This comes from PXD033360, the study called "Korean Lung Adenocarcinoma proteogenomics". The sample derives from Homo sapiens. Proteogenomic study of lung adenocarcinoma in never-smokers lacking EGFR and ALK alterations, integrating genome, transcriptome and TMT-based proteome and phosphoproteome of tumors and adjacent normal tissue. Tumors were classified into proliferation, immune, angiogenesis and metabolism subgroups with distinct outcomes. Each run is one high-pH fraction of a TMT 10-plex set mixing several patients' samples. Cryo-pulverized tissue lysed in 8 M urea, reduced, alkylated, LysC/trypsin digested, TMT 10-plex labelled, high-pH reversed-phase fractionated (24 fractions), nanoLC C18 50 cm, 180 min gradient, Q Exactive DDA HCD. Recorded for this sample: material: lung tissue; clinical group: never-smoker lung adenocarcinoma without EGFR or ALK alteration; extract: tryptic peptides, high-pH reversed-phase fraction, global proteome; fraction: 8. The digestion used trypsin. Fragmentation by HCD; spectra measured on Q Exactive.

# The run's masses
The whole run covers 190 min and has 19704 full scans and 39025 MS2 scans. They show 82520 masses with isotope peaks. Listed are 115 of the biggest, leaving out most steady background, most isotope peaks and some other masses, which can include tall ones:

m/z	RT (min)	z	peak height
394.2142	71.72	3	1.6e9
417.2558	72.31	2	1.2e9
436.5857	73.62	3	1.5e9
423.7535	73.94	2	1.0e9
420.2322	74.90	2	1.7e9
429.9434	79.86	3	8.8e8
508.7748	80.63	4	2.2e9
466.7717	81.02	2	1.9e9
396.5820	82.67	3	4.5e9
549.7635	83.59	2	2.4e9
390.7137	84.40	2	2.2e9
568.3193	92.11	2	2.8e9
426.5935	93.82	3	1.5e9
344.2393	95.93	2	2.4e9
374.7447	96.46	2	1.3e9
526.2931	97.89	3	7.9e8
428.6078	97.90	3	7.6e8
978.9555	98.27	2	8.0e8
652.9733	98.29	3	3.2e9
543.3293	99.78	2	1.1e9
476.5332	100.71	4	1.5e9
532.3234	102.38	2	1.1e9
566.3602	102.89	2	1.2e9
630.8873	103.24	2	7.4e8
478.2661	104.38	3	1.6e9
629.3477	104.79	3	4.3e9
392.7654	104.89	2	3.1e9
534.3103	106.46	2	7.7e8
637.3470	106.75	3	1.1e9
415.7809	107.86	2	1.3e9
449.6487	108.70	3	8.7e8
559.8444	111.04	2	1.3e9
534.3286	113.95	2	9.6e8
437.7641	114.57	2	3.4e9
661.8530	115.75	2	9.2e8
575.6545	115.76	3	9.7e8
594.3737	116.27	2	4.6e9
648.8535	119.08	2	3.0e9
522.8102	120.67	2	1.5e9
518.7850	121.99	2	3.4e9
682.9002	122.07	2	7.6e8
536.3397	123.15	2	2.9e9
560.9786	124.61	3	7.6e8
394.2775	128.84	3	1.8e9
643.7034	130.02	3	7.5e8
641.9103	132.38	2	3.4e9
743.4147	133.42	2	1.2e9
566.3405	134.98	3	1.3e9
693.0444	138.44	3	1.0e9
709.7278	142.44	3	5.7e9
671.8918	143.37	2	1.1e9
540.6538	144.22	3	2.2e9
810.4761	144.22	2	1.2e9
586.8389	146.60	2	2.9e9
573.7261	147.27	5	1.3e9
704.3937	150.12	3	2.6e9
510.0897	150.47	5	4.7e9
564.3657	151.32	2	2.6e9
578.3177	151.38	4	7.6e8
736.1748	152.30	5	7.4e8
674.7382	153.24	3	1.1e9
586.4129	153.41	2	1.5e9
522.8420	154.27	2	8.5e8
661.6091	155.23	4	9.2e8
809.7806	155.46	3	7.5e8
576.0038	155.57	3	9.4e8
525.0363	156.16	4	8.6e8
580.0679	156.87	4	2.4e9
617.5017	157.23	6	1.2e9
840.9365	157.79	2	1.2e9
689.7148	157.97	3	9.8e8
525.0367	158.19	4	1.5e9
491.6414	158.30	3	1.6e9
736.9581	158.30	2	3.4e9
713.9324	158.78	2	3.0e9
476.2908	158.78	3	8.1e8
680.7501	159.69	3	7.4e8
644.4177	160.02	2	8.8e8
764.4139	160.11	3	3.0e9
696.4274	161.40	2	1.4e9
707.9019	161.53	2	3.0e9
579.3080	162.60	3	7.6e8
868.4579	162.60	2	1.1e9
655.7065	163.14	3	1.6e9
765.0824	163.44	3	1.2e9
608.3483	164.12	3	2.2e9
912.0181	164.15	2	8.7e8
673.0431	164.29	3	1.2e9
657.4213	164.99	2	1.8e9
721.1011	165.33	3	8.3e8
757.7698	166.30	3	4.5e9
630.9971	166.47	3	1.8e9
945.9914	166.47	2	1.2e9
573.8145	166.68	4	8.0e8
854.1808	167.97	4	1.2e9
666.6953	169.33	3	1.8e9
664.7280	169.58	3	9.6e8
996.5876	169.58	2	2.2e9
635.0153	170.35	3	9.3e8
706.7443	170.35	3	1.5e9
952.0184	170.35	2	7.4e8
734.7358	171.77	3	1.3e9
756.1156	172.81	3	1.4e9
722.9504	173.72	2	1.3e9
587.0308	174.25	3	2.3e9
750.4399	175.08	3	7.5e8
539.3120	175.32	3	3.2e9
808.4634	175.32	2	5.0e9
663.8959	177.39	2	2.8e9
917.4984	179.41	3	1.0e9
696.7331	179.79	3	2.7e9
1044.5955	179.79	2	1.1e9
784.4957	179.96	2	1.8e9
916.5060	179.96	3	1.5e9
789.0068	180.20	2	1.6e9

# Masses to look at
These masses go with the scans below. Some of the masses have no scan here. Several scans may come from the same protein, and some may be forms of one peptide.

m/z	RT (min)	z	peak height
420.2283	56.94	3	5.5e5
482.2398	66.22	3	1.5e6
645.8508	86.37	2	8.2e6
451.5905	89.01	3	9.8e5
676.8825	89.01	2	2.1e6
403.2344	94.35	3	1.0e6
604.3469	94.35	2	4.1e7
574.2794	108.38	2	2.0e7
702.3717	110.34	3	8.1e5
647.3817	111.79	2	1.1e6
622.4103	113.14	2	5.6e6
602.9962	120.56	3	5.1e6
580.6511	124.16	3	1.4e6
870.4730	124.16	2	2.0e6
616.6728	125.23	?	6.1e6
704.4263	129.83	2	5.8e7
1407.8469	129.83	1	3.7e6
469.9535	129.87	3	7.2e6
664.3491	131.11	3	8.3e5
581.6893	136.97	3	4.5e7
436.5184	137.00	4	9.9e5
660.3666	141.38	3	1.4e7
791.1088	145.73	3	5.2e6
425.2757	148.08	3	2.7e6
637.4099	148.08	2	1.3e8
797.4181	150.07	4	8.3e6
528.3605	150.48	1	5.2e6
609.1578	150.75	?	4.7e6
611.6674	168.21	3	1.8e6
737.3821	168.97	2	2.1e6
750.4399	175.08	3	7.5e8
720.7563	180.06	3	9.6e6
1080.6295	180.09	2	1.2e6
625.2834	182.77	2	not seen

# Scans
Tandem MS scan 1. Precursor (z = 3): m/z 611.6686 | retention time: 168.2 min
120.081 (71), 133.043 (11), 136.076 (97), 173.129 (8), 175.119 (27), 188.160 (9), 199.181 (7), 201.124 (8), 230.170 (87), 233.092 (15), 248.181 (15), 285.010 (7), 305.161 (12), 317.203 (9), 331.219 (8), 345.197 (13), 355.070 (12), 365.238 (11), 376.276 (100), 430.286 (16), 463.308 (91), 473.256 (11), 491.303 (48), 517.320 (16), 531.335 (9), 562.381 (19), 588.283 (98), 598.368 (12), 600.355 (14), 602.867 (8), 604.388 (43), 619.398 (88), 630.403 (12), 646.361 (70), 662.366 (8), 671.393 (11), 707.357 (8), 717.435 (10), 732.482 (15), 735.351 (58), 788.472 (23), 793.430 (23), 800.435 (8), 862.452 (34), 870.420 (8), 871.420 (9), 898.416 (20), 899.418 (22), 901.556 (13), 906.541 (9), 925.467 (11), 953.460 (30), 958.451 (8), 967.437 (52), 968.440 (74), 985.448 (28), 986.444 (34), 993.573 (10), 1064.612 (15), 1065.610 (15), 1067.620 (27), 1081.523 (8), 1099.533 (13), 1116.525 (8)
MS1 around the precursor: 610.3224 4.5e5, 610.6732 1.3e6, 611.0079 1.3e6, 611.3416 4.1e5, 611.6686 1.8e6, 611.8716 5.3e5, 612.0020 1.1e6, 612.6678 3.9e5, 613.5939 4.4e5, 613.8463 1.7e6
Fragment annotation: 376.276 (y_1 +K[+229.1629]); 491.303 (y_2 +D); 604.388 (y_3 +L); 331.219 (b_1 +[+229.1629]-T); 430.286 (b_2 +V); 531.335 (b_3 +T); 646.361 (b_4 +D); 793.430 (b_5 +F); 953.460 (b_6 +C[+57.0215]); 1116.525 (b_7 +Y); 925.467 (a_6); 120.081 (imm. F); 133.043 (imm. C(cam)); 136.076 (imm. Y); 230.170 (cleaved tag)
Proposed peptides:
  [+229.1629]-TVTDFC[+57.0215]YLLDK[+229.1629] (99%)
Source protein: Protein SCAI (SCAI, Q8N9R8)

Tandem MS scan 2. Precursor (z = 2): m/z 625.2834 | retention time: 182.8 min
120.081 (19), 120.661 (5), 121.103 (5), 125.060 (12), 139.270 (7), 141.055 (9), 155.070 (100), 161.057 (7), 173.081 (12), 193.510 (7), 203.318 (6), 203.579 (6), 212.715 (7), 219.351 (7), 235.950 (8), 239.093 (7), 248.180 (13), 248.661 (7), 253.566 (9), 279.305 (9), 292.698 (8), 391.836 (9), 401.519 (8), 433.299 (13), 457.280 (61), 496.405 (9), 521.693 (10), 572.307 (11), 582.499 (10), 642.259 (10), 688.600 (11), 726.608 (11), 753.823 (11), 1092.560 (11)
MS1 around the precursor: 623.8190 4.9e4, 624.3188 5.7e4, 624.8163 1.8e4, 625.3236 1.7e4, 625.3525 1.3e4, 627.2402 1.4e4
Fragment annotation: none
Proposed peptides: none found

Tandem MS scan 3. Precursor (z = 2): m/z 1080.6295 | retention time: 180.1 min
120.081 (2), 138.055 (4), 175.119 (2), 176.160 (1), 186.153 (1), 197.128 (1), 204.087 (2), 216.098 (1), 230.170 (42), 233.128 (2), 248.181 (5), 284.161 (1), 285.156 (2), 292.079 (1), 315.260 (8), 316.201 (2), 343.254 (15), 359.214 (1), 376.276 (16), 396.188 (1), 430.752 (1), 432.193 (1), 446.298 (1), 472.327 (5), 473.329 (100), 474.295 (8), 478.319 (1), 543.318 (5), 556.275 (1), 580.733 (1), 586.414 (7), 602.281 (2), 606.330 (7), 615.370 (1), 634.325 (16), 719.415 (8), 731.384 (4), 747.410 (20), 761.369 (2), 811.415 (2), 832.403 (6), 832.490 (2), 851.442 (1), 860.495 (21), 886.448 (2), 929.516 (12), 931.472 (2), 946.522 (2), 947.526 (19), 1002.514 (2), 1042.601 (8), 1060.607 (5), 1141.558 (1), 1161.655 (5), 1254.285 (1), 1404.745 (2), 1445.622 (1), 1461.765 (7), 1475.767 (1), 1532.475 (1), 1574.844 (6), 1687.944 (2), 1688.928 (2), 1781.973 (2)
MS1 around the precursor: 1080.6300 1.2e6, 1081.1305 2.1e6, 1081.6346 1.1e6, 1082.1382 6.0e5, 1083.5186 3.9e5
Fragment annotation: 376.276 (y_1 +K[+229.1629]); 473.329 (y_2 +P); 586.414 (y_3 +I); 343.254 (b_1 +[+229.1629]-L); 474.295 (b_2 +M); 634.325 (b_3 +C[+57.0215]); 747.410 (b_4 +L); 860.495 (b_5 +L); 947.526 (b_6 +S); 1060.607 (b_7 +I); 1161.655 (b_8 +T); 1404.745 (b_10 +EN); 1461.765 (b_11 +G); 1574.844 (b_12 +L); 1687.944 (b_13 +I); 929.516 (b_6-H2O); 1042.601 (b_7-H2O); 315.260 (a_1); 446.298 (a_2); 606.330 (a_3); 719.415 (a_4); 285.156 (internal-NGL); 292.079 (internal-MC[+57.0215]); 230.170 (cleaved tag)
Proposed peptides:
  [+229.1629]-LMC[+57.0215]LLSITENGLIPK[+229.1629] (99%)
Source protein: Vacuolar protein sorting-associated protein 33B (VPS33B, Q9H267)

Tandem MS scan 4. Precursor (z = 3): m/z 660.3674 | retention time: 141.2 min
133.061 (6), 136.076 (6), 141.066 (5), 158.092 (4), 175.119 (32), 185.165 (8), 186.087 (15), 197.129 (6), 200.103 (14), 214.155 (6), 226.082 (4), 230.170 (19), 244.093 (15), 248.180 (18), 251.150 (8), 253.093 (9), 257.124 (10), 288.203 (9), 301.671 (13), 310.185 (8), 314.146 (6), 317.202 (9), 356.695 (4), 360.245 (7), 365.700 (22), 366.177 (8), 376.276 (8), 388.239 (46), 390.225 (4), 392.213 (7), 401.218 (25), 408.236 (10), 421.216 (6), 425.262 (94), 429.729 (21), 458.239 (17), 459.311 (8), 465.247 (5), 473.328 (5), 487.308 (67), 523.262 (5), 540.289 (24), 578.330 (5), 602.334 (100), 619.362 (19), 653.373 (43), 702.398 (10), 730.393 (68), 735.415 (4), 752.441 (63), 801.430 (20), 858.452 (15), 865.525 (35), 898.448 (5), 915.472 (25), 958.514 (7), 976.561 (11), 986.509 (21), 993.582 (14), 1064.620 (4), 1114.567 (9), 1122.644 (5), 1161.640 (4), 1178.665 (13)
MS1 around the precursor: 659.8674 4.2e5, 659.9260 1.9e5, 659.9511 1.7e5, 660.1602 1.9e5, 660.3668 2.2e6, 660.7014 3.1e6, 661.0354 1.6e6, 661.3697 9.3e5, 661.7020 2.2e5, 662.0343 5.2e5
Fragment annotation: 175.119 (y_1 +R); 288.203 (y_2 +L); 425.262 (y_3 +H); 540.289 (y_4 +D); 653.373 (y_5 +I); 752.441 (y_6 +V); 865.525 (y_7 +I); 993.582 (y_8 +Q); 1064.620 (y_9 +A); 1178.665 (y_11 +GG); 317.202 (b_1 +[+229.1629]-S); 388.239 (b_2 +A); 487.308 (b_3 +V); 602.334 (b_4 +D); 730.393 (b_5 +Q); 801.430 (b_6 +A); 858.452 (b_7 +G); 915.472 (b_8 +G); 986.509 (b_9 +A); 1114.567 (b_10 +Q); 158.092 (y_1-NH3); 408.236 (y_3-NH3); 523.262 (y_4-NH3); 735.415 (y_6-NH3); 976.561 (y_8-NH3); 1161.640 (y_11-NH3); 898.448 (b_8-NH3); 360.245 (a_2); 459.311 (a_3); 702.398 (a_5); 958.514 (a_9); 186.087 (internal-AGG); 200.103 (internal-QA); 244.093 (internal-DQ); 251.150 (internal-HL); 253.093 (internal-DH); 257.124 (internal-QAG); 314.146 (internal-QAGG); 366.177 (internal-IDH); 465.247 (internal-VIDH); 230.170 (cleaved tag)
Proposed peptides:
  [+229.1629]-SAVDQAGGAQIVIDHLR (99%)
Source protein: Rap1 GTPase-GDP dissociation stimulator 1 (RAP1GDS1, P52306)

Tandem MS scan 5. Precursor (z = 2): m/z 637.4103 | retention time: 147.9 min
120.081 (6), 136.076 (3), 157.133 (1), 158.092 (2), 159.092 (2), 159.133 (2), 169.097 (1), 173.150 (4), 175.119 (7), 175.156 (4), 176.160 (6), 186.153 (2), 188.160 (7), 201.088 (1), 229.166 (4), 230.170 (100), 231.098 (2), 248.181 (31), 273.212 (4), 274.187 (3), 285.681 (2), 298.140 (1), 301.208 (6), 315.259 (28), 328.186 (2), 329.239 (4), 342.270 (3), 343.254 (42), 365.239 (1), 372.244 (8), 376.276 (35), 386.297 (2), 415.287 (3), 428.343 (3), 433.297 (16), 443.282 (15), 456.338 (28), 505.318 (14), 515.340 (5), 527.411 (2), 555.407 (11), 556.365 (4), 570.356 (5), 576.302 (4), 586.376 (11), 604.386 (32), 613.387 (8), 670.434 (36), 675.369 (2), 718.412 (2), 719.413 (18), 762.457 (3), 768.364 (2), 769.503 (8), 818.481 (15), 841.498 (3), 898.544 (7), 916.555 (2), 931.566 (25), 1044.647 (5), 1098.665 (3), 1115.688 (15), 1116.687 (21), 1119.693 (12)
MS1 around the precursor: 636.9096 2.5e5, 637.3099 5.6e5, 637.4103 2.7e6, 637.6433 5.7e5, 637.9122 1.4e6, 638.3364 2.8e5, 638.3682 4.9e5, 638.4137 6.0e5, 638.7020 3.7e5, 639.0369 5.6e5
Fragment annotation: 376.276 (y_1 +K[+229.1629]); 505.318 (y_2 +E); 604.386 (y_3 +V); 719.413 (y_4 +D); 818.481 (y_5 +V); 931.566 (y_6 +L); 343.254 (b_1 +[+229.1629]-I); 456.338 (b_2 +L); 555.407 (b_3 +V); 670.434 (b_4 +D); 769.503 (b_5 +V); 898.544 (b_6 +E); 586.376 (y_3-H2O); 315.259 (a_1); 428.343 (a_2); 527.411 (a_3); 328.186 (internal-LVD); 230.170 (cleaved tag)
Proposed peptides:
  [+229.1629]-ILVDVEK[+229.1629] (99%)
Source protein: Glycogen phosphorylase, brain form (PYGB, P11216)

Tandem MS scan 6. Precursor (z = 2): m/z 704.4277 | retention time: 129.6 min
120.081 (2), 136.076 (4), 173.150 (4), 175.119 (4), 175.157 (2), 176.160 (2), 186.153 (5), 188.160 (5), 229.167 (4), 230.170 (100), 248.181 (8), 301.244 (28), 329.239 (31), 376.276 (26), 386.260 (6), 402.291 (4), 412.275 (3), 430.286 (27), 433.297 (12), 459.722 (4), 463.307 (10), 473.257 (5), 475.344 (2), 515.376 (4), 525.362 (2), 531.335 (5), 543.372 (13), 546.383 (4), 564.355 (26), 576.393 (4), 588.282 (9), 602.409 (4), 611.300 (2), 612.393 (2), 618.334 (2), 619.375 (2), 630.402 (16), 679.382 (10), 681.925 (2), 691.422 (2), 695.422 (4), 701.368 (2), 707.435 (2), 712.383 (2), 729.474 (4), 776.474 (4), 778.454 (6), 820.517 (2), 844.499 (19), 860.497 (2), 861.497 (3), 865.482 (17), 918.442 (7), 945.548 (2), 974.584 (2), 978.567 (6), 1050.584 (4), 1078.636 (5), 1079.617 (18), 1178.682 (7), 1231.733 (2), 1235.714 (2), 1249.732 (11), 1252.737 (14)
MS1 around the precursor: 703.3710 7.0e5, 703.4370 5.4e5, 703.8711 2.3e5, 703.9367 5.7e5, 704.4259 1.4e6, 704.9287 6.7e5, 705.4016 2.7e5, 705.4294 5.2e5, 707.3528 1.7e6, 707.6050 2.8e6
Fragment annotation: 376.276 (y_1 +K[+229.1629]); 463.307 (y_2 +S); 564.355 (y_3 +T); 679.382 (y_4 +D); 778.454 (y_5 +V); 865.482 (y_6 +S); 978.567 (y_7 +I); 1079.617 (y_8 +T); 329.239 (b_1 +[+229.1629]-V); 430.286 (b_2 +T); 543.372 (b_3 +I); 630.402 (b_4 +S); 729.474 (b_5 +V); 844.499 (b_6 +D); 945.548 (b_7 +T); 412.275 (b_2-H2O); 525.362 (b_3-H2O); 612.393 (b_4-H2O); 301.244 (a_1); 402.291 (a_2); 515.376 (a_3); 602.409 (a_4); 695.422 (prec-H2O^2); 230.170 (cleaved tag)
Proposed peptides:
  [+229.1629]-VTISVDTSK[+229.1629] (99%)
Source protein: Immunoglobulin heavy variable 4-34 (IGHV4-34, P06331) (or a close relative)

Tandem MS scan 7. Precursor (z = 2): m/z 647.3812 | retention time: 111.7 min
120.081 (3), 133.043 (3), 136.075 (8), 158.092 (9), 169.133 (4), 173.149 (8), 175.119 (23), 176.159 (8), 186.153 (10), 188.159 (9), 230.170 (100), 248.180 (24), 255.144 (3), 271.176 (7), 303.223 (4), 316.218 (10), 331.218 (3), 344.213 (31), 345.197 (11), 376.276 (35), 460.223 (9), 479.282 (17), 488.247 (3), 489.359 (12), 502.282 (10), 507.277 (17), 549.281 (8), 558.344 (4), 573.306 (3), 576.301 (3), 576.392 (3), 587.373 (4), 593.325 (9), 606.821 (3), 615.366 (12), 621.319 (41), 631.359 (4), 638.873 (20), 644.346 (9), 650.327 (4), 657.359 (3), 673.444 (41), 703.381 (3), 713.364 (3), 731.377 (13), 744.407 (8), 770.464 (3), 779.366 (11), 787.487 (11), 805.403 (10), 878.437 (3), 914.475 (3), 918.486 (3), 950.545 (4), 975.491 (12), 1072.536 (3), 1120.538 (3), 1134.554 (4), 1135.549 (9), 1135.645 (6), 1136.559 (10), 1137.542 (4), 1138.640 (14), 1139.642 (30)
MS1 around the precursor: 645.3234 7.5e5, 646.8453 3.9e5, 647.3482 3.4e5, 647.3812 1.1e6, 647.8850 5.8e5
Fragment annotation: 376.276 (y_1 +K[+229.1629]); 489.359 (y_2 +L); 576.392 (y_3 +S); 673.444 (y_4 +P); 787.487 (y_5 +N); 950.545 (y_6 +Y); 344.213 (b_1 +[+229.1629]-N); 507.277 (b_2 +Y); 621.319 (b_3 +N); 805.403 (b_5 +PS); 918.486 (b_6 +L); 770.464 (y_5-NH3); 316.218 (a_1); 479.282 (a_2); 593.325 (a_3); 638.873 (prec-NH3^2); 136.075 (imm. Y); 230.170 (cleaved tag)
Proposed peptides:
  [+229.1629]-NYNPSLK[+229.1629] (99%)
Source protein: Immunoglobulin heavy variable 4-34 (IGHV4-34, P06331) (or a close relative)

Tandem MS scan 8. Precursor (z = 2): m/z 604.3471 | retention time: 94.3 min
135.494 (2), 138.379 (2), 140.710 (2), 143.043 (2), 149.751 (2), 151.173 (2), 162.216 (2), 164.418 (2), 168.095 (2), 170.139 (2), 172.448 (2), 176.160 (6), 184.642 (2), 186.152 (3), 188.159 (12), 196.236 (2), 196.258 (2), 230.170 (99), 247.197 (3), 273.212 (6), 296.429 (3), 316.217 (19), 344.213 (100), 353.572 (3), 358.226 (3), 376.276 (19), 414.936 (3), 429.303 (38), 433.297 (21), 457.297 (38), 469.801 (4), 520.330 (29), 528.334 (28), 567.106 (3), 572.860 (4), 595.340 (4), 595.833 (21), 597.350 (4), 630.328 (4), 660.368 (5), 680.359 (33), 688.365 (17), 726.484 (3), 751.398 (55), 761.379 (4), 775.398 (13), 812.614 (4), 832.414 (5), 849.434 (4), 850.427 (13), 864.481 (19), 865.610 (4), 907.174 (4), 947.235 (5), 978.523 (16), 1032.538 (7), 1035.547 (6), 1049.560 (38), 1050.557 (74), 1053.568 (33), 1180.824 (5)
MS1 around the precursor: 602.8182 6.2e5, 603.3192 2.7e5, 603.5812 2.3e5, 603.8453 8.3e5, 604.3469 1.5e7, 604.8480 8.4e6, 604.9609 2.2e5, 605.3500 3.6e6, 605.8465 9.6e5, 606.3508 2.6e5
Fragment annotation: 376.276 (y_1 +K[+229.1629]); 433.297 (y_2 +G); 520.330 (y_3 +S); 680.359 (y_4 +C[+57.0215]); 751.398 (y_5 +A); 864.481 (y_6 +I); 344.213 (b_1 +[+229.1629]-N); 457.297 (b_2 +I); 528.334 (b_3 +A); 688.365 (b_4 +C[+57.0215]); 775.398 (b_5 +S); 832.414 (b_6 +G); 316.217 (a_1); 429.303 (a_2); 660.368 (a_4); 595.340 (prec-H2O^2); 595.833 (prec-NH3^2); 230.170 (cleaved tag)
Proposed peptides:
  [+229.1629]-NIAC[+57.0215]SGK[+229.1629] (99%)
Source protein: Glycogen phosphorylase, brain form (PYGB, P11216)

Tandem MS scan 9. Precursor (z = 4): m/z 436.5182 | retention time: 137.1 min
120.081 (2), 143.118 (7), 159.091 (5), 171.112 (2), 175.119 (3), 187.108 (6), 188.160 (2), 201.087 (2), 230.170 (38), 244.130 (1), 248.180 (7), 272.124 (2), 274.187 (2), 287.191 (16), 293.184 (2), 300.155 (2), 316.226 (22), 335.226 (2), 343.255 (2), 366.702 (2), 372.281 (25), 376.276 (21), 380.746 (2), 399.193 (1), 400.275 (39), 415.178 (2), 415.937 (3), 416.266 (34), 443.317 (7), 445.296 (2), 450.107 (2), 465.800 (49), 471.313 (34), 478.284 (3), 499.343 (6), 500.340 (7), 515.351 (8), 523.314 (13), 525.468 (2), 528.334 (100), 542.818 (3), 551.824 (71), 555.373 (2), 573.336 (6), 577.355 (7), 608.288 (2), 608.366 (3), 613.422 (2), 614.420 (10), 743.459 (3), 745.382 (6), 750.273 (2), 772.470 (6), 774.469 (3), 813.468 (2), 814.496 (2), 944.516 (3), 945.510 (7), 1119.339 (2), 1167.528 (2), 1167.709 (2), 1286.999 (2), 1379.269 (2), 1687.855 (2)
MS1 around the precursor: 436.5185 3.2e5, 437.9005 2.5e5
Fragment annotation: 376.276 (y_1 +K[+229.1629]); 316.226 (y_3^2 +VR); 380.746 (y_4^2 +E); 416.266 (y_5^2 +A); 465.800 (y_6^2 +V); 523.314 (y_7^2 +D); 551.824 (y_8^2 +G); 608.366 (y_9^2 +L); 287.191 (b_1 +[+229.1629]-G); 400.275 (b_2 +L); 471.313 (b_3 +A); 528.334 (b_4 +G); 813.468 (b_7 +LGD); 515.351 (y_2-NH3); 614.420 (y_3-NH3); 743.459 (y_4-NH3); 814.496 (y_5-NH3); 542.818 (y_8-H2O^2); 372.281 (a_2); 443.317 (a_3); 500.340 (a_4); 143.118 (internal-GL-CO); 171.112 (internal-GL); 201.087 (internal-AE); 272.124 (internal-GDV); 300.155 (internal-VAE); 230.170 (cleaved tag)
Proposed peptides:
  [+229.1629]-GLAGLGDVAEVRK[+229.1629] (99%)
Source protein: Glycogen phosphorylase, brain form (PYGB, P11216)

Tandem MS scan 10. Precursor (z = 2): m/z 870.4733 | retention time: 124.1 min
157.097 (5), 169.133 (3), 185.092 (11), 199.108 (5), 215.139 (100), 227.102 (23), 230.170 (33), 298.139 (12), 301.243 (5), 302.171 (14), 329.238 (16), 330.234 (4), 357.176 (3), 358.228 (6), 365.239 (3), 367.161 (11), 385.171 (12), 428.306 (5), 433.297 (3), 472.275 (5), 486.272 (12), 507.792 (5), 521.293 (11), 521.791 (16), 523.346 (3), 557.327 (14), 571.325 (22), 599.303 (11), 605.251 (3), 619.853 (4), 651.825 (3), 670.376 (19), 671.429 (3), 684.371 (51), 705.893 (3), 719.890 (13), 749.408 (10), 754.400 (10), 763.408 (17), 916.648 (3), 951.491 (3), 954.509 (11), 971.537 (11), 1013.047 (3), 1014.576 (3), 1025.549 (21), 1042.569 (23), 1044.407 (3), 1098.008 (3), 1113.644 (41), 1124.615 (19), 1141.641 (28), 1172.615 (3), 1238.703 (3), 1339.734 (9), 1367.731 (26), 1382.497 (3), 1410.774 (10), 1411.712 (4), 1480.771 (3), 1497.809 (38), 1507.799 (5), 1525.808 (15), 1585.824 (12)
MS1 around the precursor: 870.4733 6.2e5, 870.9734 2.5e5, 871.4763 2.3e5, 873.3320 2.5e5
Fragment annotation: 215.139 (y_2 +PV); 302.171 (y_3 +S); 599.303 (y_6 +PEA); 1411.712 (y_13); 329.238 (b_1 +[+229.1629]-V); 428.306 (b_2 +V); 971.537 (b_6); 1042.569 (b_7 +A); 521.791 (b_7^2); 1141.641 (b_8 +V); 571.325 (b_8^2); 1238.703 (b_9 +P); 619.853 (b_9^2); 1367.731 (b_10 +E); 684.371 (b_10^2); 719.890 (b_11^2 +A); 1525.808 (b_12 +S); 763.408 (b_12^2); 954.509 (b_6-NH3); 1025.549 (b_7-NH3); 1124.615 (b_8-NH3); 1507.799 (b_12-H2O); 754.400 (b_12-H2O^2); 301.243 (a_1); 1014.576 (a_7); 1113.644 (a_8); 1339.734 (a_10); 1497.809 (a_12); 157.097 (internal-SP-CO); 185.092 (internal-SP); 199.108 (internal-PE-CO); 227.102 (internal-PE); 298.139 (internal-PEA); 385.171 (internal-PEAS); 230.170 (cleaved tag)
Proposed peptides:
  [+229.1629]-VVEREEAVPEASPV (99%)
Source protein: Band 4.1-like protein 2 (EPB41L2, O43491)

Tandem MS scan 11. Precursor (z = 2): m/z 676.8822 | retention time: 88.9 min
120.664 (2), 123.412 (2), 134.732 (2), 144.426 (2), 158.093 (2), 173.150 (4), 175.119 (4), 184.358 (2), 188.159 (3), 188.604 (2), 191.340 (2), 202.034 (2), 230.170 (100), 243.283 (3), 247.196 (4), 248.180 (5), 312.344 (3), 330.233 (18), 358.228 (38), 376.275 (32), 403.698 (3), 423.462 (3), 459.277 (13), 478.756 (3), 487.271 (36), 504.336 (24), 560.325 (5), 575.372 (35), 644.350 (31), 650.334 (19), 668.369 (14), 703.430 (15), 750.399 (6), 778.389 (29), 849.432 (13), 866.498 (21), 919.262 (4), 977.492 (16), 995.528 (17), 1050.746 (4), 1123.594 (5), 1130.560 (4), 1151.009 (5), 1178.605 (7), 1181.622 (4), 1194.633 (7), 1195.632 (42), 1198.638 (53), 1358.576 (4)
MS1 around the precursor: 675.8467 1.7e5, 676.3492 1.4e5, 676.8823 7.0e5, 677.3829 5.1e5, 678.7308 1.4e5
Fragment annotation: 376.275 (y_1 +K[+229.1629]); 504.336 (y_2 +Q); 575.372 (y_3 +A); 703.430 (y_4 +Q); 866.498 (y_5 +Y); 995.528 (y_6 +E); 358.228 (b_1 +[+229.1629]-Q); 487.271 (b_2 +E); 650.334 (b_3 +Y); 778.389 (b_4 +Q); 849.432 (b_5 +A); 977.492 (b_6 +Q); 330.233 (a_1); 459.277 (a_2); 750.399 (a_4); 668.369 (prec-NH3^2); 230.170 (cleaved tag)
Proposed peptides:
  [+229.1629]-QEYQAQK[+229.1629] (99%)
Source protein: Small ribosomal subunit protein mS27 (MRPS27, Q92552)

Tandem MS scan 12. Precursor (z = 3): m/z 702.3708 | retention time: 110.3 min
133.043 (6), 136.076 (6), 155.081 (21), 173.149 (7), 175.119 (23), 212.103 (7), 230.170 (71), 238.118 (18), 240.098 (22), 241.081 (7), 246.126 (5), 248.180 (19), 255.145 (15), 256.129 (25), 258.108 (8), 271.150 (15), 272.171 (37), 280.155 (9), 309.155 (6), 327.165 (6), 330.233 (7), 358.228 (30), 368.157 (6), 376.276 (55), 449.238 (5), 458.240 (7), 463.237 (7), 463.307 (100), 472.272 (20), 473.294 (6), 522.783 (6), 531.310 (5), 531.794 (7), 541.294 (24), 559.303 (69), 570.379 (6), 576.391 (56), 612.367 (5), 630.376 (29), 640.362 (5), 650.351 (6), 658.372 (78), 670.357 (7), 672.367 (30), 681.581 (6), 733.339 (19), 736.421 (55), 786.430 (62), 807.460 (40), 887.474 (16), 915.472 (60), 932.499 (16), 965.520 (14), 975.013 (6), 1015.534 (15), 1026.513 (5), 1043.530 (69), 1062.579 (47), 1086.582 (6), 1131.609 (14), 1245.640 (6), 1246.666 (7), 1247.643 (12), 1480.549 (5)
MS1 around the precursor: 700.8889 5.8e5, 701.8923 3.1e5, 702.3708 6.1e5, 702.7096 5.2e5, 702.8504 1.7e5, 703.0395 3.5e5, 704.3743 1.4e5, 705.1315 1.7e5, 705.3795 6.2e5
Fragment annotation: 376.276 (y_1 +K[+229.1629]); 463.307 (y_2 +S); 576.391 (y_3 +L); 736.421 (y_4 +C[+57.0215]); 807.460 (y_5 +A); 965.520 (y_7 +GT); 1062.579 (y_8 +P); 531.794 (y_8^2); 358.228 (b_1 +[+229.1629]-Q); 472.272 (b_2 +N); 559.303 (b_3 +S); 658.372 (b_4 +V); 786.430 (b_5 +Q); 915.472 (b_6 +E); 1043.530 (b_7 +Q); 522.783 (y_8-H2O^2); 541.294 (b_3-H2O); 640.362 (b_4-H2O); 1026.513 (b_7-NH3); 330.233 (a_1); 531.310 (a_3); 630.376 (a_4); 887.474 (a_6); 1015.534 (a_7); 155.081 (internal-PG); 238.118 (internal-PGT-H2O); 240.098 (internal-QE-H2O); 256.129 (internal-PGT); 258.108 (internal-QE); 327.165 (internal-PGTA); 133.043 (imm. C(cam)); 230.170 (cleaved tag)
Proposed peptides:
  [+229.1629]-QNSVQEQPGTAC[+57.0215]LSK[+229.1629] (99%)
Source protein: Anillin (ANLN, Q9NQW6)

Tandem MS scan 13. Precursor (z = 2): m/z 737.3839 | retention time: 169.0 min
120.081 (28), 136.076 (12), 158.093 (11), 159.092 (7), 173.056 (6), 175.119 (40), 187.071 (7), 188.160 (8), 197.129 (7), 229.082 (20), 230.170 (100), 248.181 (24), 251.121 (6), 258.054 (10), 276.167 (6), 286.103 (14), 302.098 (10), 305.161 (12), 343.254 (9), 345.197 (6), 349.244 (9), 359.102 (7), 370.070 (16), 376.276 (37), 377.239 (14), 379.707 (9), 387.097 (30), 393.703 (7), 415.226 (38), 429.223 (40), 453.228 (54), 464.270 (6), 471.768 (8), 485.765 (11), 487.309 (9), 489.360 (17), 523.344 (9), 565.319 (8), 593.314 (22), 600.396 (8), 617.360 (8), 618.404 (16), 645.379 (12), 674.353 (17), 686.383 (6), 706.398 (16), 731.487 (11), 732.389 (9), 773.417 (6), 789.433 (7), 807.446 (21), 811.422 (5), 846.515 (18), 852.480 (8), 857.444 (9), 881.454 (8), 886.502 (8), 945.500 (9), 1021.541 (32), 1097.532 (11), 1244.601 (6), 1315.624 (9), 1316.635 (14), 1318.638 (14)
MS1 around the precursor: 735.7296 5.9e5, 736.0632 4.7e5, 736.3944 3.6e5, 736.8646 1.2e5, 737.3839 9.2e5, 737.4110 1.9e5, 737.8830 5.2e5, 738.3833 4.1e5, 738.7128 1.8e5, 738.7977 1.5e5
Fragment annotation: 175.119 (y_1 +R); 453.228 (y_3 +MF); 881.454 (y_7); 1097.532 (y_9 +SE); 377.239 (b_1 +[+229.1629]-F); 464.270 (b_2 +S); 593.314 (b_3 +E); 706.398 (b_4 +L); 807.446 (b_5 +T); 1021.541 (b_7 +VD); 158.093 (y_1-NH3); 305.161 (y_2-NH3); 789.433 (b_5-H2O); 349.244 (a_1); 565.319 (a_3); 120.081 (imm. F); 230.170 (cleaved tag)
Proposed peptides:
  [+229.1629]-FSELTVDMFR (99%)
Source protein: Protein SCAI (SCAI, Q8N9R8)

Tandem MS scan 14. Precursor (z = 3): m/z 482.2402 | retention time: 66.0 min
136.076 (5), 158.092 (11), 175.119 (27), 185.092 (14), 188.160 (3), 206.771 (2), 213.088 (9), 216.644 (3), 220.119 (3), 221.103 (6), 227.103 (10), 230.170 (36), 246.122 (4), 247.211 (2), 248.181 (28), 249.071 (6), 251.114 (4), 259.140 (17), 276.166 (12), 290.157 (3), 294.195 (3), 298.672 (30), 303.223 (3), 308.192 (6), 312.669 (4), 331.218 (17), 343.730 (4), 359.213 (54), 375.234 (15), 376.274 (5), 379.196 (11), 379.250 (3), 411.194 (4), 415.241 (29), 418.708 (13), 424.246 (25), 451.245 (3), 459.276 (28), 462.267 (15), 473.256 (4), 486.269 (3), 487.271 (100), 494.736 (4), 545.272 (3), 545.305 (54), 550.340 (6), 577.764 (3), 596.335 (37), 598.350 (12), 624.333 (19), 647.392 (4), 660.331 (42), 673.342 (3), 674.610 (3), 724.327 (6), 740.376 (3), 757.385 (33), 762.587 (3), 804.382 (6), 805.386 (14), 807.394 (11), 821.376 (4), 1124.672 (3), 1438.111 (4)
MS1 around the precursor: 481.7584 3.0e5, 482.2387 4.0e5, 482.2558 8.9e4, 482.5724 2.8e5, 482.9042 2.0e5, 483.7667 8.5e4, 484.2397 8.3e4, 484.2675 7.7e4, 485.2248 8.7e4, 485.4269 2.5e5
Fragment annotation: 175.119 (y_1 +R); 276.166 (y_2 +T); 375.234 (y_3 +V); 462.267 (y_4 +S); 724.327 (y_6 +DM[+15.9949]); 821.376 (y_7 +P); 411.194 (y_7^2); 359.213 (b_1 +[+229.1629]-E); 487.271 (b_2 +Q); 624.333 (b_3 +H); 312.669 (b_3^2); 418.708 (b_5^2 +PD); 158.092 (y_1-NH3); 259.140 (y_2-NH3); 545.305 (y_5-CH4SO); 660.331 (y_6-CH4SO); 757.385 (y_7-CH4SO); 379.196 (y_7-CH4SO^2); 331.218 (a_1); 459.276 (a_2); 596.335 (a_3); 185.092 (internal-PD-CO); 213.088 (internal-PD); 230.170 (cleaved tag)
Proposed peptides:
  [+229.1629]-EQHPDM[+15.9949]SVTR (99%)
Source protein: Band 4.1-like protein 2 (EPB41L2, O43491)

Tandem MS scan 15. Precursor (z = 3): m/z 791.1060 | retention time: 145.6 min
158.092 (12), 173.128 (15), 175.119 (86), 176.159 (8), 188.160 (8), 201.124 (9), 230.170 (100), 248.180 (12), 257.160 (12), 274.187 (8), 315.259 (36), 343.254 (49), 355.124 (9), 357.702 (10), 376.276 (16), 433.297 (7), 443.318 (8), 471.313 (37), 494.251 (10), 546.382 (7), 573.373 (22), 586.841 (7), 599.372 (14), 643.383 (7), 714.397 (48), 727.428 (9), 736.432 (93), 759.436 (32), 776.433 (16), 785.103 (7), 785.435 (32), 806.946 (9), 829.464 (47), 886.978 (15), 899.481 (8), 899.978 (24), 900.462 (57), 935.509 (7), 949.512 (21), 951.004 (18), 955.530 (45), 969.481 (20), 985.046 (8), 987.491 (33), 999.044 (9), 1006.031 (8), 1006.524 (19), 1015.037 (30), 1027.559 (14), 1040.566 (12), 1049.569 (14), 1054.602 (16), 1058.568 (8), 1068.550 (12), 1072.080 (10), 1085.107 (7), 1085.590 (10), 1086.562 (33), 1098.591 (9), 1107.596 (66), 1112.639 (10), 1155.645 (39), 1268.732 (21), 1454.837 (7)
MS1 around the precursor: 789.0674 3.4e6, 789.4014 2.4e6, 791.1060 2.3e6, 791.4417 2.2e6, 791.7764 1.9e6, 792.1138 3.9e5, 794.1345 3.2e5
Fragment annotation: 175.119 (y_1 +R); 274.187 (y_2 +V); 573.373 (y_5 +VVT); 759.436 (y_7 +GE); 586.841 (y_11^2); 643.383 (y_12^2 +I); 736.432 (y_14^2 +SV); 829.464 (y_16^2 +AD); 886.978 (y_17^2 +D); 951.004 (y_18^2 +Q); 1015.037 (y_19^2 +Q); 343.254 (b_1 +[+229.1629]-I); 471.313 (b_2 +Q); 599.372 (b_3 +Q); 714.397 (b_4 +D); 785.435 (b_5 +A); 900.462 (b_6 +D); 987.491 (b_7 +S); 1086.562 (b_8 +V); 806.946 (b_13^2); 899.978 (b_15^2 +GE); 949.512 (b_16^2 +V); 999.044 (b_17^2 +V); 1049.569 (b_18^2 +T); 158.092 (y_1-NH3); 257.160 (y_2-NH3); 955.530 (y_9-NH3); 1054.602 (y_10-NH3); 1155.645 (y_11-NH3); 1268.732 (y_12-NH3); 1454.837 (y_14-NH3); 727.428 (y_14-H2O^2); 1006.031 (y_19-H2O^2); 1006.524 (y_19-NH3^2); 969.481 (b_7-H2O); 1068.550 (b_8-H2O); 1040.566 (b_18-H2O^2); 315.259 (a_1); 443.318 (a_2); 1058.568 (a_8); 785.103 (prec-H2O^3); 173.128 (internal-TV-CO); 201.124 (internal-TV); 230.170 (cleaved tag)
Proposed peptides:
  [+229.1629]-IQQDADSVITVGRGEVVTVR (99%)
Source protein: Golgi resident protein GCP60 (ACBD3, Q9H3P7)

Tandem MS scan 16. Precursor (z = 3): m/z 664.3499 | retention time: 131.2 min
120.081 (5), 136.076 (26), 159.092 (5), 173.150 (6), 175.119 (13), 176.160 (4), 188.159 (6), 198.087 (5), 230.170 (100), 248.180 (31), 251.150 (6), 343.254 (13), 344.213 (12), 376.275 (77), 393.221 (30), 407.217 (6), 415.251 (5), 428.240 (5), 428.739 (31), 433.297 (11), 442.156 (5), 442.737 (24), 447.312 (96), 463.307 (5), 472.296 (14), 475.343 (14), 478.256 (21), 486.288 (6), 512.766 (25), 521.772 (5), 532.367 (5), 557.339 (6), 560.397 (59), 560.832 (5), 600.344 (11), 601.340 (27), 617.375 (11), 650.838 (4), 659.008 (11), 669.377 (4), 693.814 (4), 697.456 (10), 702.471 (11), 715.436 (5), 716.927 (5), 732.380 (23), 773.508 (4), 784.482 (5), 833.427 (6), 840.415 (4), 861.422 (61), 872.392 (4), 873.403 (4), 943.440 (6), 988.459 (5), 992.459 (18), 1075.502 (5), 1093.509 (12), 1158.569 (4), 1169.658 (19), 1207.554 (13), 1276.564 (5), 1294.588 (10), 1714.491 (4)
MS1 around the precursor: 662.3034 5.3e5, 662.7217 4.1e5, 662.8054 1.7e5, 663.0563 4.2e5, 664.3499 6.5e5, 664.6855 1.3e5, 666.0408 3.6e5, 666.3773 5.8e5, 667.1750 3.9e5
Fragment annotation: 376.275 (y_1 +K[+229.1629]); 447.312 (y_2 +A); 560.397 (y_3 +L); 697.456 (y_4 +H); 784.482 (y_5 +S); 343.254 (b_1 +[+229.1629]-I); 472.296 (b_2 +E); 601.340 (b_3 +E); 732.380 (b_4 +M); 861.422 (b_5 +E); 992.459 (b_6 +M); 1093.509 (b_7 +T); 1207.554 (b_8 +N); 1294.588 (b_9 +S); 1075.502 (b_7-H2O); 1276.564 (b_9-H2O); 833.427 (a_5); 251.150 (internal-HL); 230.170 (cleaved tag)
Proposed peptides:
  [+229.1629]-IEEMEMTNSHLAK[+229.1629] (99%)
Source protein: Leucine-rich repeat flightless-interacting protein 2 (LRRFIP2, Q9Y608)

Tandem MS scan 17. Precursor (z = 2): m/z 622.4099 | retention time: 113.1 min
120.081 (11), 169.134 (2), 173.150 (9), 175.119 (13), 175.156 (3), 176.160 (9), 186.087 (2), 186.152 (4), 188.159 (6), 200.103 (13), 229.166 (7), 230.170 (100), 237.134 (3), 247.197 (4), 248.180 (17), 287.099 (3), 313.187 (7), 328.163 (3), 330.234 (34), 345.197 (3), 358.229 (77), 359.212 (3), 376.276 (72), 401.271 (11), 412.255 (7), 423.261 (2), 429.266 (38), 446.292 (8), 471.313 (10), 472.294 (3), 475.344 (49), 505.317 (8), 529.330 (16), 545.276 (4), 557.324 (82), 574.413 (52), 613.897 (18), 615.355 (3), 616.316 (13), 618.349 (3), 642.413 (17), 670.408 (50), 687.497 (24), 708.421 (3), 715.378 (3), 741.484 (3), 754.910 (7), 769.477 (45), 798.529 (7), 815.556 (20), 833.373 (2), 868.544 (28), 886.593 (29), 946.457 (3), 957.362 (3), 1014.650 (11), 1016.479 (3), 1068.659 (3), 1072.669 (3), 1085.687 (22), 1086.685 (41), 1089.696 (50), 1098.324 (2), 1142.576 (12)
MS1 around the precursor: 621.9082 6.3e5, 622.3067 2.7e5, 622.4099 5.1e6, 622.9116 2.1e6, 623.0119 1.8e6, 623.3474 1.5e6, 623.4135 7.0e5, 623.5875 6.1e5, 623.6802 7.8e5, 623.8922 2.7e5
Fragment annotation: 376.276 (y_1 +K[+229.1629]); 475.344 (y_2 +V); 574.413 (y_3 +V); 687.497 (y_4 +I); 815.556 (y_5 +Q); 886.593 (y_6 +A); 358.229 (b_1 +[+229.1629]-Q); 429.266 (b_2 +A); 557.324 (b_3 +Q); 670.408 (b_4 +I); 769.477 (b_5 +V); 868.544 (b_6 +V); 798.529 (y_5-NH3); 330.234 (a_1); 401.271 (a_2); 529.330 (a_3); 642.413 (a_4); 741.484 (a_5); 613.897 (prec-NH3^2); 200.103 (internal-AQ); 313.187 (internal-AQI); 412.255 (internal-AQIV); 230.170 (cleaved tag)
Proposed peptides:
  [+229.1629]-QAQIVVK[+229.1629] (99%)
Source protein: Coiled-coil domain-containing protein 43 (CCDC43, Q96MW1)

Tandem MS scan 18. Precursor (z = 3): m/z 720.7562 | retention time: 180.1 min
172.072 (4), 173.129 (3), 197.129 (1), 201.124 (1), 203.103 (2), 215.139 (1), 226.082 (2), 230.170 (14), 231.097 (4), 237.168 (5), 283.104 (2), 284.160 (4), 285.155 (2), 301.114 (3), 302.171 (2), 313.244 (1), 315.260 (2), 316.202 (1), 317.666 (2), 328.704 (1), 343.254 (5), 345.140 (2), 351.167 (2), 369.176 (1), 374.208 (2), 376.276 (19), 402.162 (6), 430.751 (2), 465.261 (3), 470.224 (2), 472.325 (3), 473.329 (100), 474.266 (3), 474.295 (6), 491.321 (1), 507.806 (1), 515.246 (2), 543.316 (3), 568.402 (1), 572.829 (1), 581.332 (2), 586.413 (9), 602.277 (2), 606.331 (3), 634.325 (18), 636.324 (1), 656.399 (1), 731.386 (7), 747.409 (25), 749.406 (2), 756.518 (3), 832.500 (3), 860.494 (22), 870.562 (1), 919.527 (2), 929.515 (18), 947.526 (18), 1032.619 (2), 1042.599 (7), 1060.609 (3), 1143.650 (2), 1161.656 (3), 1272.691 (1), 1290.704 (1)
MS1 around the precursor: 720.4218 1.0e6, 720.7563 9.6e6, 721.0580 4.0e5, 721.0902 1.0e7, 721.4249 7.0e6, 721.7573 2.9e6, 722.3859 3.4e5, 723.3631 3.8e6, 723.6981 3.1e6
The same neutral mass as scan 3, at another charge and at about the same time. The peaks in common include scan 3's b_4, b_5, b_6, b_7, b_8, y_1, y_2 and y_3.
Fragment annotation: 376.276 (y_1 +K[+229.1629]); 473.329 (y_2 +P); 237.168 (y_2^2); 586.413 (y_3 +I); 756.518 (y_5 +GL); 870.562 (y_6 +N); 343.254 (b_1 +[+229.1629]-L); 474.295 (b_2 +M); 634.325 (b_3 +C[+57.0215]); 747.409 (b_4 +L); 860.494 (b_5 +L); 947.526 (b_6 +S); 1060.609 (b_7 +I); 1161.656 (b_8 +T); 1290.704 (b_9 +E); 568.402 (y_3-H2O); 929.515 (b_6-H2O); 1042.599 (b_7-H2O); 1143.650 (b_8-H2O); 1272.691 (b_9-H2O); 315.260 (a_1); 606.331 (a_3); 832.500 (a_5); 919.527 (a_6); 1032.619 (a_7); 172.072 (internal-NG); 173.129 (internal-LS-CO); 197.129 (internal-IT-H2O); 201.124 (internal-LS); 203.103 (internal-TE-CO); 215.139 (internal-IT); 231.097 (internal-TE); 283.104 (internal-ENG-H2O); 284.160 (internal-SIT-H2O); 285.155 (internal-NGL); 301.114 (internal-ENG); 302.171 (internal-SIT); 345.140 (internal-TEN); 402.162 (internal-TENG); 230.170 (cleaved tag)
Proposed peptides:
  [+229.1629]-LMC[+57.0215]LLSITENGLIPK[+229.1629] (99%)
Source protein: Vacuolar protein sorting-associated protein 33B (VPS33B, Q9H267)

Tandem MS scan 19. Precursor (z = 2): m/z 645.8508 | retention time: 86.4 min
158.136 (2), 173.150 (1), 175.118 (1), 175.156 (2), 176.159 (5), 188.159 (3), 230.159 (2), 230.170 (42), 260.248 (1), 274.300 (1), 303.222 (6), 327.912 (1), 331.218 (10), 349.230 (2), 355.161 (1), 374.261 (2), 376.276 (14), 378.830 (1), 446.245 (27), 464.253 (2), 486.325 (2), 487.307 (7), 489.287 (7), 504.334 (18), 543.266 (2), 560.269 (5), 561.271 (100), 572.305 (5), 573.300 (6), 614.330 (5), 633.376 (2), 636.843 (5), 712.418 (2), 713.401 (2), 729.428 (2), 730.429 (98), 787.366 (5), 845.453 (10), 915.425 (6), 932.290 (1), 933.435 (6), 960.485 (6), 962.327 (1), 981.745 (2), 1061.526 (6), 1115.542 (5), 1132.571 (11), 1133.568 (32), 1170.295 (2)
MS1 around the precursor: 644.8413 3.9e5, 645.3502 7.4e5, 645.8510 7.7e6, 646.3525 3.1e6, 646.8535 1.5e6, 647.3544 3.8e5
Fragment annotation: 376.276 (y_1 +K[+229.1629]); 504.334 (y_2 +Q); 633.376 (y_3 +E); 730.429 (y_4 +P); 845.453 (y_5 +D); 960.485 (y_6 +D); 331.218 (b_1 +[+229.1629]-T); 446.245 (b_2 +D); 561.271 (b_3 +D); 787.366 (b_5 +PE); 915.425 (b_6 +Q); 486.325 (y_2-H2O); 487.307 (y_2-NH3); 712.418 (y_4-H2O); 713.401 (y_4-NH3); 543.266 (b_3-H2O); 303.222 (a_1); 636.843 (prec-H2O^2); 355.161 (internal-PEQ); 230.170 (cleaved tag)
Proposed peptides:
  [+229.1629]-TDDPEQK[+229.1629] (99%)
Source protein: Aspartyl/asparaginyl beta-hydroxylase (ASPH, Q12797)

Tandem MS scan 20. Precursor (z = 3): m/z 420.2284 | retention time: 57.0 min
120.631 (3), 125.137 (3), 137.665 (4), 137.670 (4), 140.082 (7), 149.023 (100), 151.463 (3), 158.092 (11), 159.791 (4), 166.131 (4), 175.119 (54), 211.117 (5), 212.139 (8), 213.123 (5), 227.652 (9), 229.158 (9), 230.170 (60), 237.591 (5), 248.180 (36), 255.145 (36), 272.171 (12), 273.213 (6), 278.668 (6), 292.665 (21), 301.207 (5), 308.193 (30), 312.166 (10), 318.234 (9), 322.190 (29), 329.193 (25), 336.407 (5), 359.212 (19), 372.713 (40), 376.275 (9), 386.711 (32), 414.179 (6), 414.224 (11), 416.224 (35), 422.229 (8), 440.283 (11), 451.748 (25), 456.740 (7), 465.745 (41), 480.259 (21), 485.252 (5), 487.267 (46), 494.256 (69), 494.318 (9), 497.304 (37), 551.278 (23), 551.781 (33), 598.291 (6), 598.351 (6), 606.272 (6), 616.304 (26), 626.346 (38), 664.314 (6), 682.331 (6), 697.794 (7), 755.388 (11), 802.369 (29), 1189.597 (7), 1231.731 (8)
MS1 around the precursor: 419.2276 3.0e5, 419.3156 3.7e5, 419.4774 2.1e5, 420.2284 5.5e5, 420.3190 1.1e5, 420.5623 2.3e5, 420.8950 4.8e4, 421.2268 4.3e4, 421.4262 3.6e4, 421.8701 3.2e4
Fragment annotation: 175.119 (y_1 +R); 272.171 (y_2 +P); 329.193 (y_3 +G); 416.224 (y_4 +S); 487.267 (y_5 +A); 616.304 (y_6 +E); 802.369 (y_8 +GE); 301.207 (b_1 +[+229.1629]-A); 229.158 (b_2^2 +R); 322.190 (b_4^2 +GE); 386.711 (b_5^2 +E); 422.229 (b_6^2 +A); 465.745 (b_7^2 +S); 494.256 (b_8^2 +G); 158.092 (y_1-NH3); 255.145 (y_2-NH3); 312.166 (y_3-NH3); 598.291 (y_6-H2O); 440.283 (b_2-NH3); 497.304 (b_3-NH3); 626.346 (b_4-NH3); 755.388 (b_5-NH3); 456.740 (b_7-H2O^2); 485.252 (b_8-H2O^2); 273.213 (a_1); 414.224 (prec-H2O^3); 230.170 (cleaved tag)
Proposed peptides:
  [+229.1629]-ARGEEASGPR (99%)
Source protein: Trinucleotide repeat-containing gene 18 protein (TNRC18, O15417)

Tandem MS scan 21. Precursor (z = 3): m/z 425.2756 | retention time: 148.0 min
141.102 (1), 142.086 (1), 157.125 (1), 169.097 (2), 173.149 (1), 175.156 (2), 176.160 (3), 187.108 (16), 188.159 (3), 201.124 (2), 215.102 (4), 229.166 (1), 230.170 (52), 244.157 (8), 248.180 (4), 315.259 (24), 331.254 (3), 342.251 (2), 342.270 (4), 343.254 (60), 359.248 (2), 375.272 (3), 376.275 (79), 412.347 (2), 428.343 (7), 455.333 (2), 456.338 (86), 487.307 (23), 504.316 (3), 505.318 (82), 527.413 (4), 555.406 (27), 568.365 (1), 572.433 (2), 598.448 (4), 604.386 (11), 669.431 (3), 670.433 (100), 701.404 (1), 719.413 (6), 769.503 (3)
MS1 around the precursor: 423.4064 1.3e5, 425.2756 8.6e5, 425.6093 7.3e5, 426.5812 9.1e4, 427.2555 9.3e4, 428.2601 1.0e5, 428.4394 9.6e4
Same neutral mass as scan 5, in a different charge state and at about the same time. Shared peaks include scan 5's b_2, b_3, b_4, b_5, y_1, y_2, y_3 and y_4.
Fragment annotation: 376.275 (y_1 +K[+229.1629]); 505.318 (y_2 +E); 604.386 (y_3 +V); 719.413 (y_4 +D); 343.254 (b_1 +[+229.1629]-I); 456.338 (b_2 +L); 555.406 (b_3 +V); 670.433 (b_4 +D); 769.503 (b_5 +V); 359.248 (y_1-NH3); 487.307 (y_2-H2O); 244.157 (y_2-H2O^2); 701.404 (y_4-H2O); 315.259 (a_1); 428.343 (a_2); 527.413 (a_3); 187.108 (internal-VD-CO); 215.102 (internal-VD); 230.170 (cleaved tag)
Proposed peptides:
  [+229.1629]-ILVDVEK[+229.1629] (99%)
Source protein: Glycogen phosphorylase, brain form (PYGB, P11216)

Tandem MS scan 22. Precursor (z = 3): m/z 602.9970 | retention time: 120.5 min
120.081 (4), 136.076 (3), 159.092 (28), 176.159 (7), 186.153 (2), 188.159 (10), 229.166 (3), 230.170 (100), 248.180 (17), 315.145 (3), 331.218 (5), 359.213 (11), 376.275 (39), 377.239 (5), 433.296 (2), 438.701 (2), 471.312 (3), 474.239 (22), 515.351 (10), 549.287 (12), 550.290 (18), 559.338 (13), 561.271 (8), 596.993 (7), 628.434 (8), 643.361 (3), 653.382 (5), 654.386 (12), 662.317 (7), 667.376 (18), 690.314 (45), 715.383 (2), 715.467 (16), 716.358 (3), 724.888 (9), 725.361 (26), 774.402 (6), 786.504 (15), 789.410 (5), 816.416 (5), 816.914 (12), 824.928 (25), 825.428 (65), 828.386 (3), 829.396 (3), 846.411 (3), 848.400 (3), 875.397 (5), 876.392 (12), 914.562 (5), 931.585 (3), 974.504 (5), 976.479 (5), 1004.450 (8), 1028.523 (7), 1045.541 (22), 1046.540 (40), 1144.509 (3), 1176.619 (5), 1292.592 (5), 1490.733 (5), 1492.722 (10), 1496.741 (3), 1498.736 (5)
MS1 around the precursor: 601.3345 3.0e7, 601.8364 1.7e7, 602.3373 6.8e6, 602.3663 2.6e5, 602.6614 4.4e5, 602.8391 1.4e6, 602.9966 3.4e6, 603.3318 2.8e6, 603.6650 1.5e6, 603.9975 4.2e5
Fragment annotation: 376.275 (y_1 +K[+229.1629]); 931.585 (y_6); 559.338 (y_7^2 +W); 667.376 (y_9^2 +SE); 724.888 (y_10^2 +D); 359.213 (b_1 +[+229.1629]-E); 474.239 (b_2 +D); 561.271 (b_3 +S); 690.314 (b_4 +E); 876.392 (b_5 +W); 1004.450 (b_6 +Q); 716.358 (b_10^2); 515.351 (y_2-NH3); 628.434 (y_3-NH3); 715.467 (y_4-NH3); 786.504 (y_5-NH3); 914.562 (y_6-NH3); 1144.509 (b_8-H2O); 331.218 (a_1); 662.317 (a_4); 848.400 (a_5); 596.993 (prec-H2O^3); 159.092 (imm. W); 230.170 (cleaved tag)
Proposed peptides:
  [+229.1629]-EDSEWQASLRK[+229.1629] (99%)
Source protein: SH2 domain-containing protein 4A (SH2D4A, Q9H788)

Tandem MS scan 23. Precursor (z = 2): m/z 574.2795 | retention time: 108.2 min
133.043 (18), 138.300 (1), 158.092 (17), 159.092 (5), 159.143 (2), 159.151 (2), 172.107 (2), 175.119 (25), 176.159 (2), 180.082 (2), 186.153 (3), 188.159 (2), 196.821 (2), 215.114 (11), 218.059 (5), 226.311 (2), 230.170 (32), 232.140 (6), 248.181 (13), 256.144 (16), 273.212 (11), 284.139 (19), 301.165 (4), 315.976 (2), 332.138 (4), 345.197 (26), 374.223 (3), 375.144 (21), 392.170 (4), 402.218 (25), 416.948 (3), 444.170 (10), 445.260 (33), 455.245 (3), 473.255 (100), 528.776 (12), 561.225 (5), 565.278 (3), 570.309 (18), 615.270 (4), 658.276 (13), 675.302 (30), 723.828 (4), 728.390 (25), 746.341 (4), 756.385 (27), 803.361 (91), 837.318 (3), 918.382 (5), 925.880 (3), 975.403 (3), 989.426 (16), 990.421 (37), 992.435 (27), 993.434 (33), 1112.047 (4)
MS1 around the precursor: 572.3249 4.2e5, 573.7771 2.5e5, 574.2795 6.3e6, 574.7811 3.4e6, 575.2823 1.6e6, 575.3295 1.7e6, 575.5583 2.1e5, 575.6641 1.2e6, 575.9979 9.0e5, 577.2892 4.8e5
Fragment annotation: 175.119 (y_1 +R); 232.140 (y_2 +G); 392.170 (y_3 +C[+57.0215]); 675.302 (y_5 +PW); 746.341 (y_6 +A); 803.361 (y_7 +G); 345.197 (b_1 +[+229.1629]-D); 402.218 (b_2 +G); 473.255 (b_3 +A); 570.309 (b_4 +P); 756.385 (b_5 +W); 158.092 (y_1-NH3); 215.114 (y_2-NH3); 375.144 (y_3-NH3); 561.225 (y_4-NH3); 658.276 (y_5-NH3); 455.245 (b_3-H2O); 374.223 (a_2); 445.260 (a_3); 728.390 (a_5); 565.278 (prec-H2O^2); 218.059 (internal-C[+57.0215]G); 256.144 (internal-PW-CO); 284.139 (internal-PW); 444.170 (internal-PWC[+57.0215]); 133.043 (imm. C(cam)); 159.092 (imm. W); 230.170 (cleaved tag)
Proposed peptides:
  [+229.1629]-DGAPWC[+57.0215]GR (99%)
Source protein: LIM and cysteine-rich domains protein 1 (LMCD1, Q9NZU5)

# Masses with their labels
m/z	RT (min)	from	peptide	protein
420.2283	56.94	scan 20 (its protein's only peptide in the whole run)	[+229.1629]-ARGEEASGPR	TNRC18 (rests on one peptide)
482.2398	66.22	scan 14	[+229.1629]-EQHPDM[+15.9949]SVTR	EPB41L2
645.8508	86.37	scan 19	[+229.1629]-TDDPEQK[+229.1629]	ASPH
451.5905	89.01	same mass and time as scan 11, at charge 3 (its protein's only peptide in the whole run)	[+229.1629]-QEYQAQK[+229.1629]	MRPS27 (rests on one peptide)
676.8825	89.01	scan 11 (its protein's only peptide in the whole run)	[+229.1629]-QEYQAQK[+229.1629]	MRPS27 (rests on one peptide)
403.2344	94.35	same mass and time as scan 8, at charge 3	[+229.1629]-NIAC[+57.0215]SGK[+229.1629]	PYGB
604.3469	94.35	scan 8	[+229.1629]-NIAC[+57.0215]SGK[+229.1629]	PYGB
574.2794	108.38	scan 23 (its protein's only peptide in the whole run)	[+229.1629]-DGAPWC[+57.0215]GR	LMCD1 (rests on one peptide)
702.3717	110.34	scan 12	[+229.1629]-QNSVQEQPGTAC[+57.0215]LSK[+229.1629]	ANLN
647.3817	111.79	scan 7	[+229.1629]-NYNPSLK[+229.1629]	IGHV4-34 (or a close relative)
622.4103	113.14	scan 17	[+229.1629]-QAQIVVK[+229.1629]	CCDC43
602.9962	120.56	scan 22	[+229.1629]-EDSEWQASLRK[+229.1629]	SH2D4A
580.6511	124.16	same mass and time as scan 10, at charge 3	[+229.1629]-VVEREEAVPEASPV	EPB41L2
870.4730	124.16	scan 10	[+229.1629]-VVEREEAVPEASPV	EPB41L2
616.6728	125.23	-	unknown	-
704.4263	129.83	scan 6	[+229.1629]-VTISVDTSK[+229.1629]	IGHV4-34 (or a close relative)
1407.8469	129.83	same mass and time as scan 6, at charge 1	[+229.1629]-VTISVDTSK[+229.1629]	IGHV4-34 (or a close relative)
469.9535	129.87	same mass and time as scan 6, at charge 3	[+229.1629]-VTISVDTSK[+229.1629]	IGHV4-34 (or a close relative)
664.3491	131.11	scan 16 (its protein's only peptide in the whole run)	[+229.1629]-IEEMEMTNSHLAK[+229.1629]	LRRFIP2 (rests on one peptide)
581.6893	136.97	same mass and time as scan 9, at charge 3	[+229.1629]-GLAGLGDVAEVRK[+229.1629]	PYGB
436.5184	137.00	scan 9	[+229.1629]-GLAGLGDVAEVRK[+229.1629]	PYGB
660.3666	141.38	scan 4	[+229.1629]-SAVDQAGGAQIVIDHLR	RAP1GDS1
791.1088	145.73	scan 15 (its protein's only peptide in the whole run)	[+229.1629]-IQQDADSVITVGRGEVVTVR	ACBD3 (rests on one peptide)
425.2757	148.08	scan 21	[+229.1629]-ILVDVEK[+229.1629]	PYGB
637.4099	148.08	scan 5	[+229.1629]-ILVDVEK[+229.1629]	PYGB
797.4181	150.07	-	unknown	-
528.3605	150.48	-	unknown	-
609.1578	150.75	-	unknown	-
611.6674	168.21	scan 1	[+229.1629]-TVTDFC[+57.0215]YLLDK[+229.1629]	SCAI
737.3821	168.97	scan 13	[+229.1629]-FSELTVDMFR	SCAI
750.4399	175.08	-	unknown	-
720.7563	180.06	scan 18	[+229.1629]-LMC[+57.0215]LLSITENGLIPK[+229.1629]	VPS33B
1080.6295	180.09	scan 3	[+229.1629]-LMC[+57.0215]LLSITENGLIPK[+229.1629]	VPS33B
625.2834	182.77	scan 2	unknown	-

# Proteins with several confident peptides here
- Scans 1 and 13: 2 peptides of Protein SCAI (SCAI, Q8N9R8). These scans cover residues 58-68 and 290-299 of its 606 residues.
- Scans 5, 8, 9 and 21: 3 peptides of Glycogen phosphorylase, brain form (PYGB, P11216). These scans cover residues 18-30, 353-359 and 805-811 of its 843 residues.
- Scans 6 and 7: 2 peptides of Immunoglobulin heavy variable 4-34 (IGHV4-34, P06331). These scans cover residues 84-90 and 93-101 of its 123 residues. Each could also come from a close relative.
- Scans 10 and 14: 2 peptides of Band 4.1-like protein 2 (EPB41L2, O43491). These scans cover residues 787-800 and 981-990 of its 1005 residues.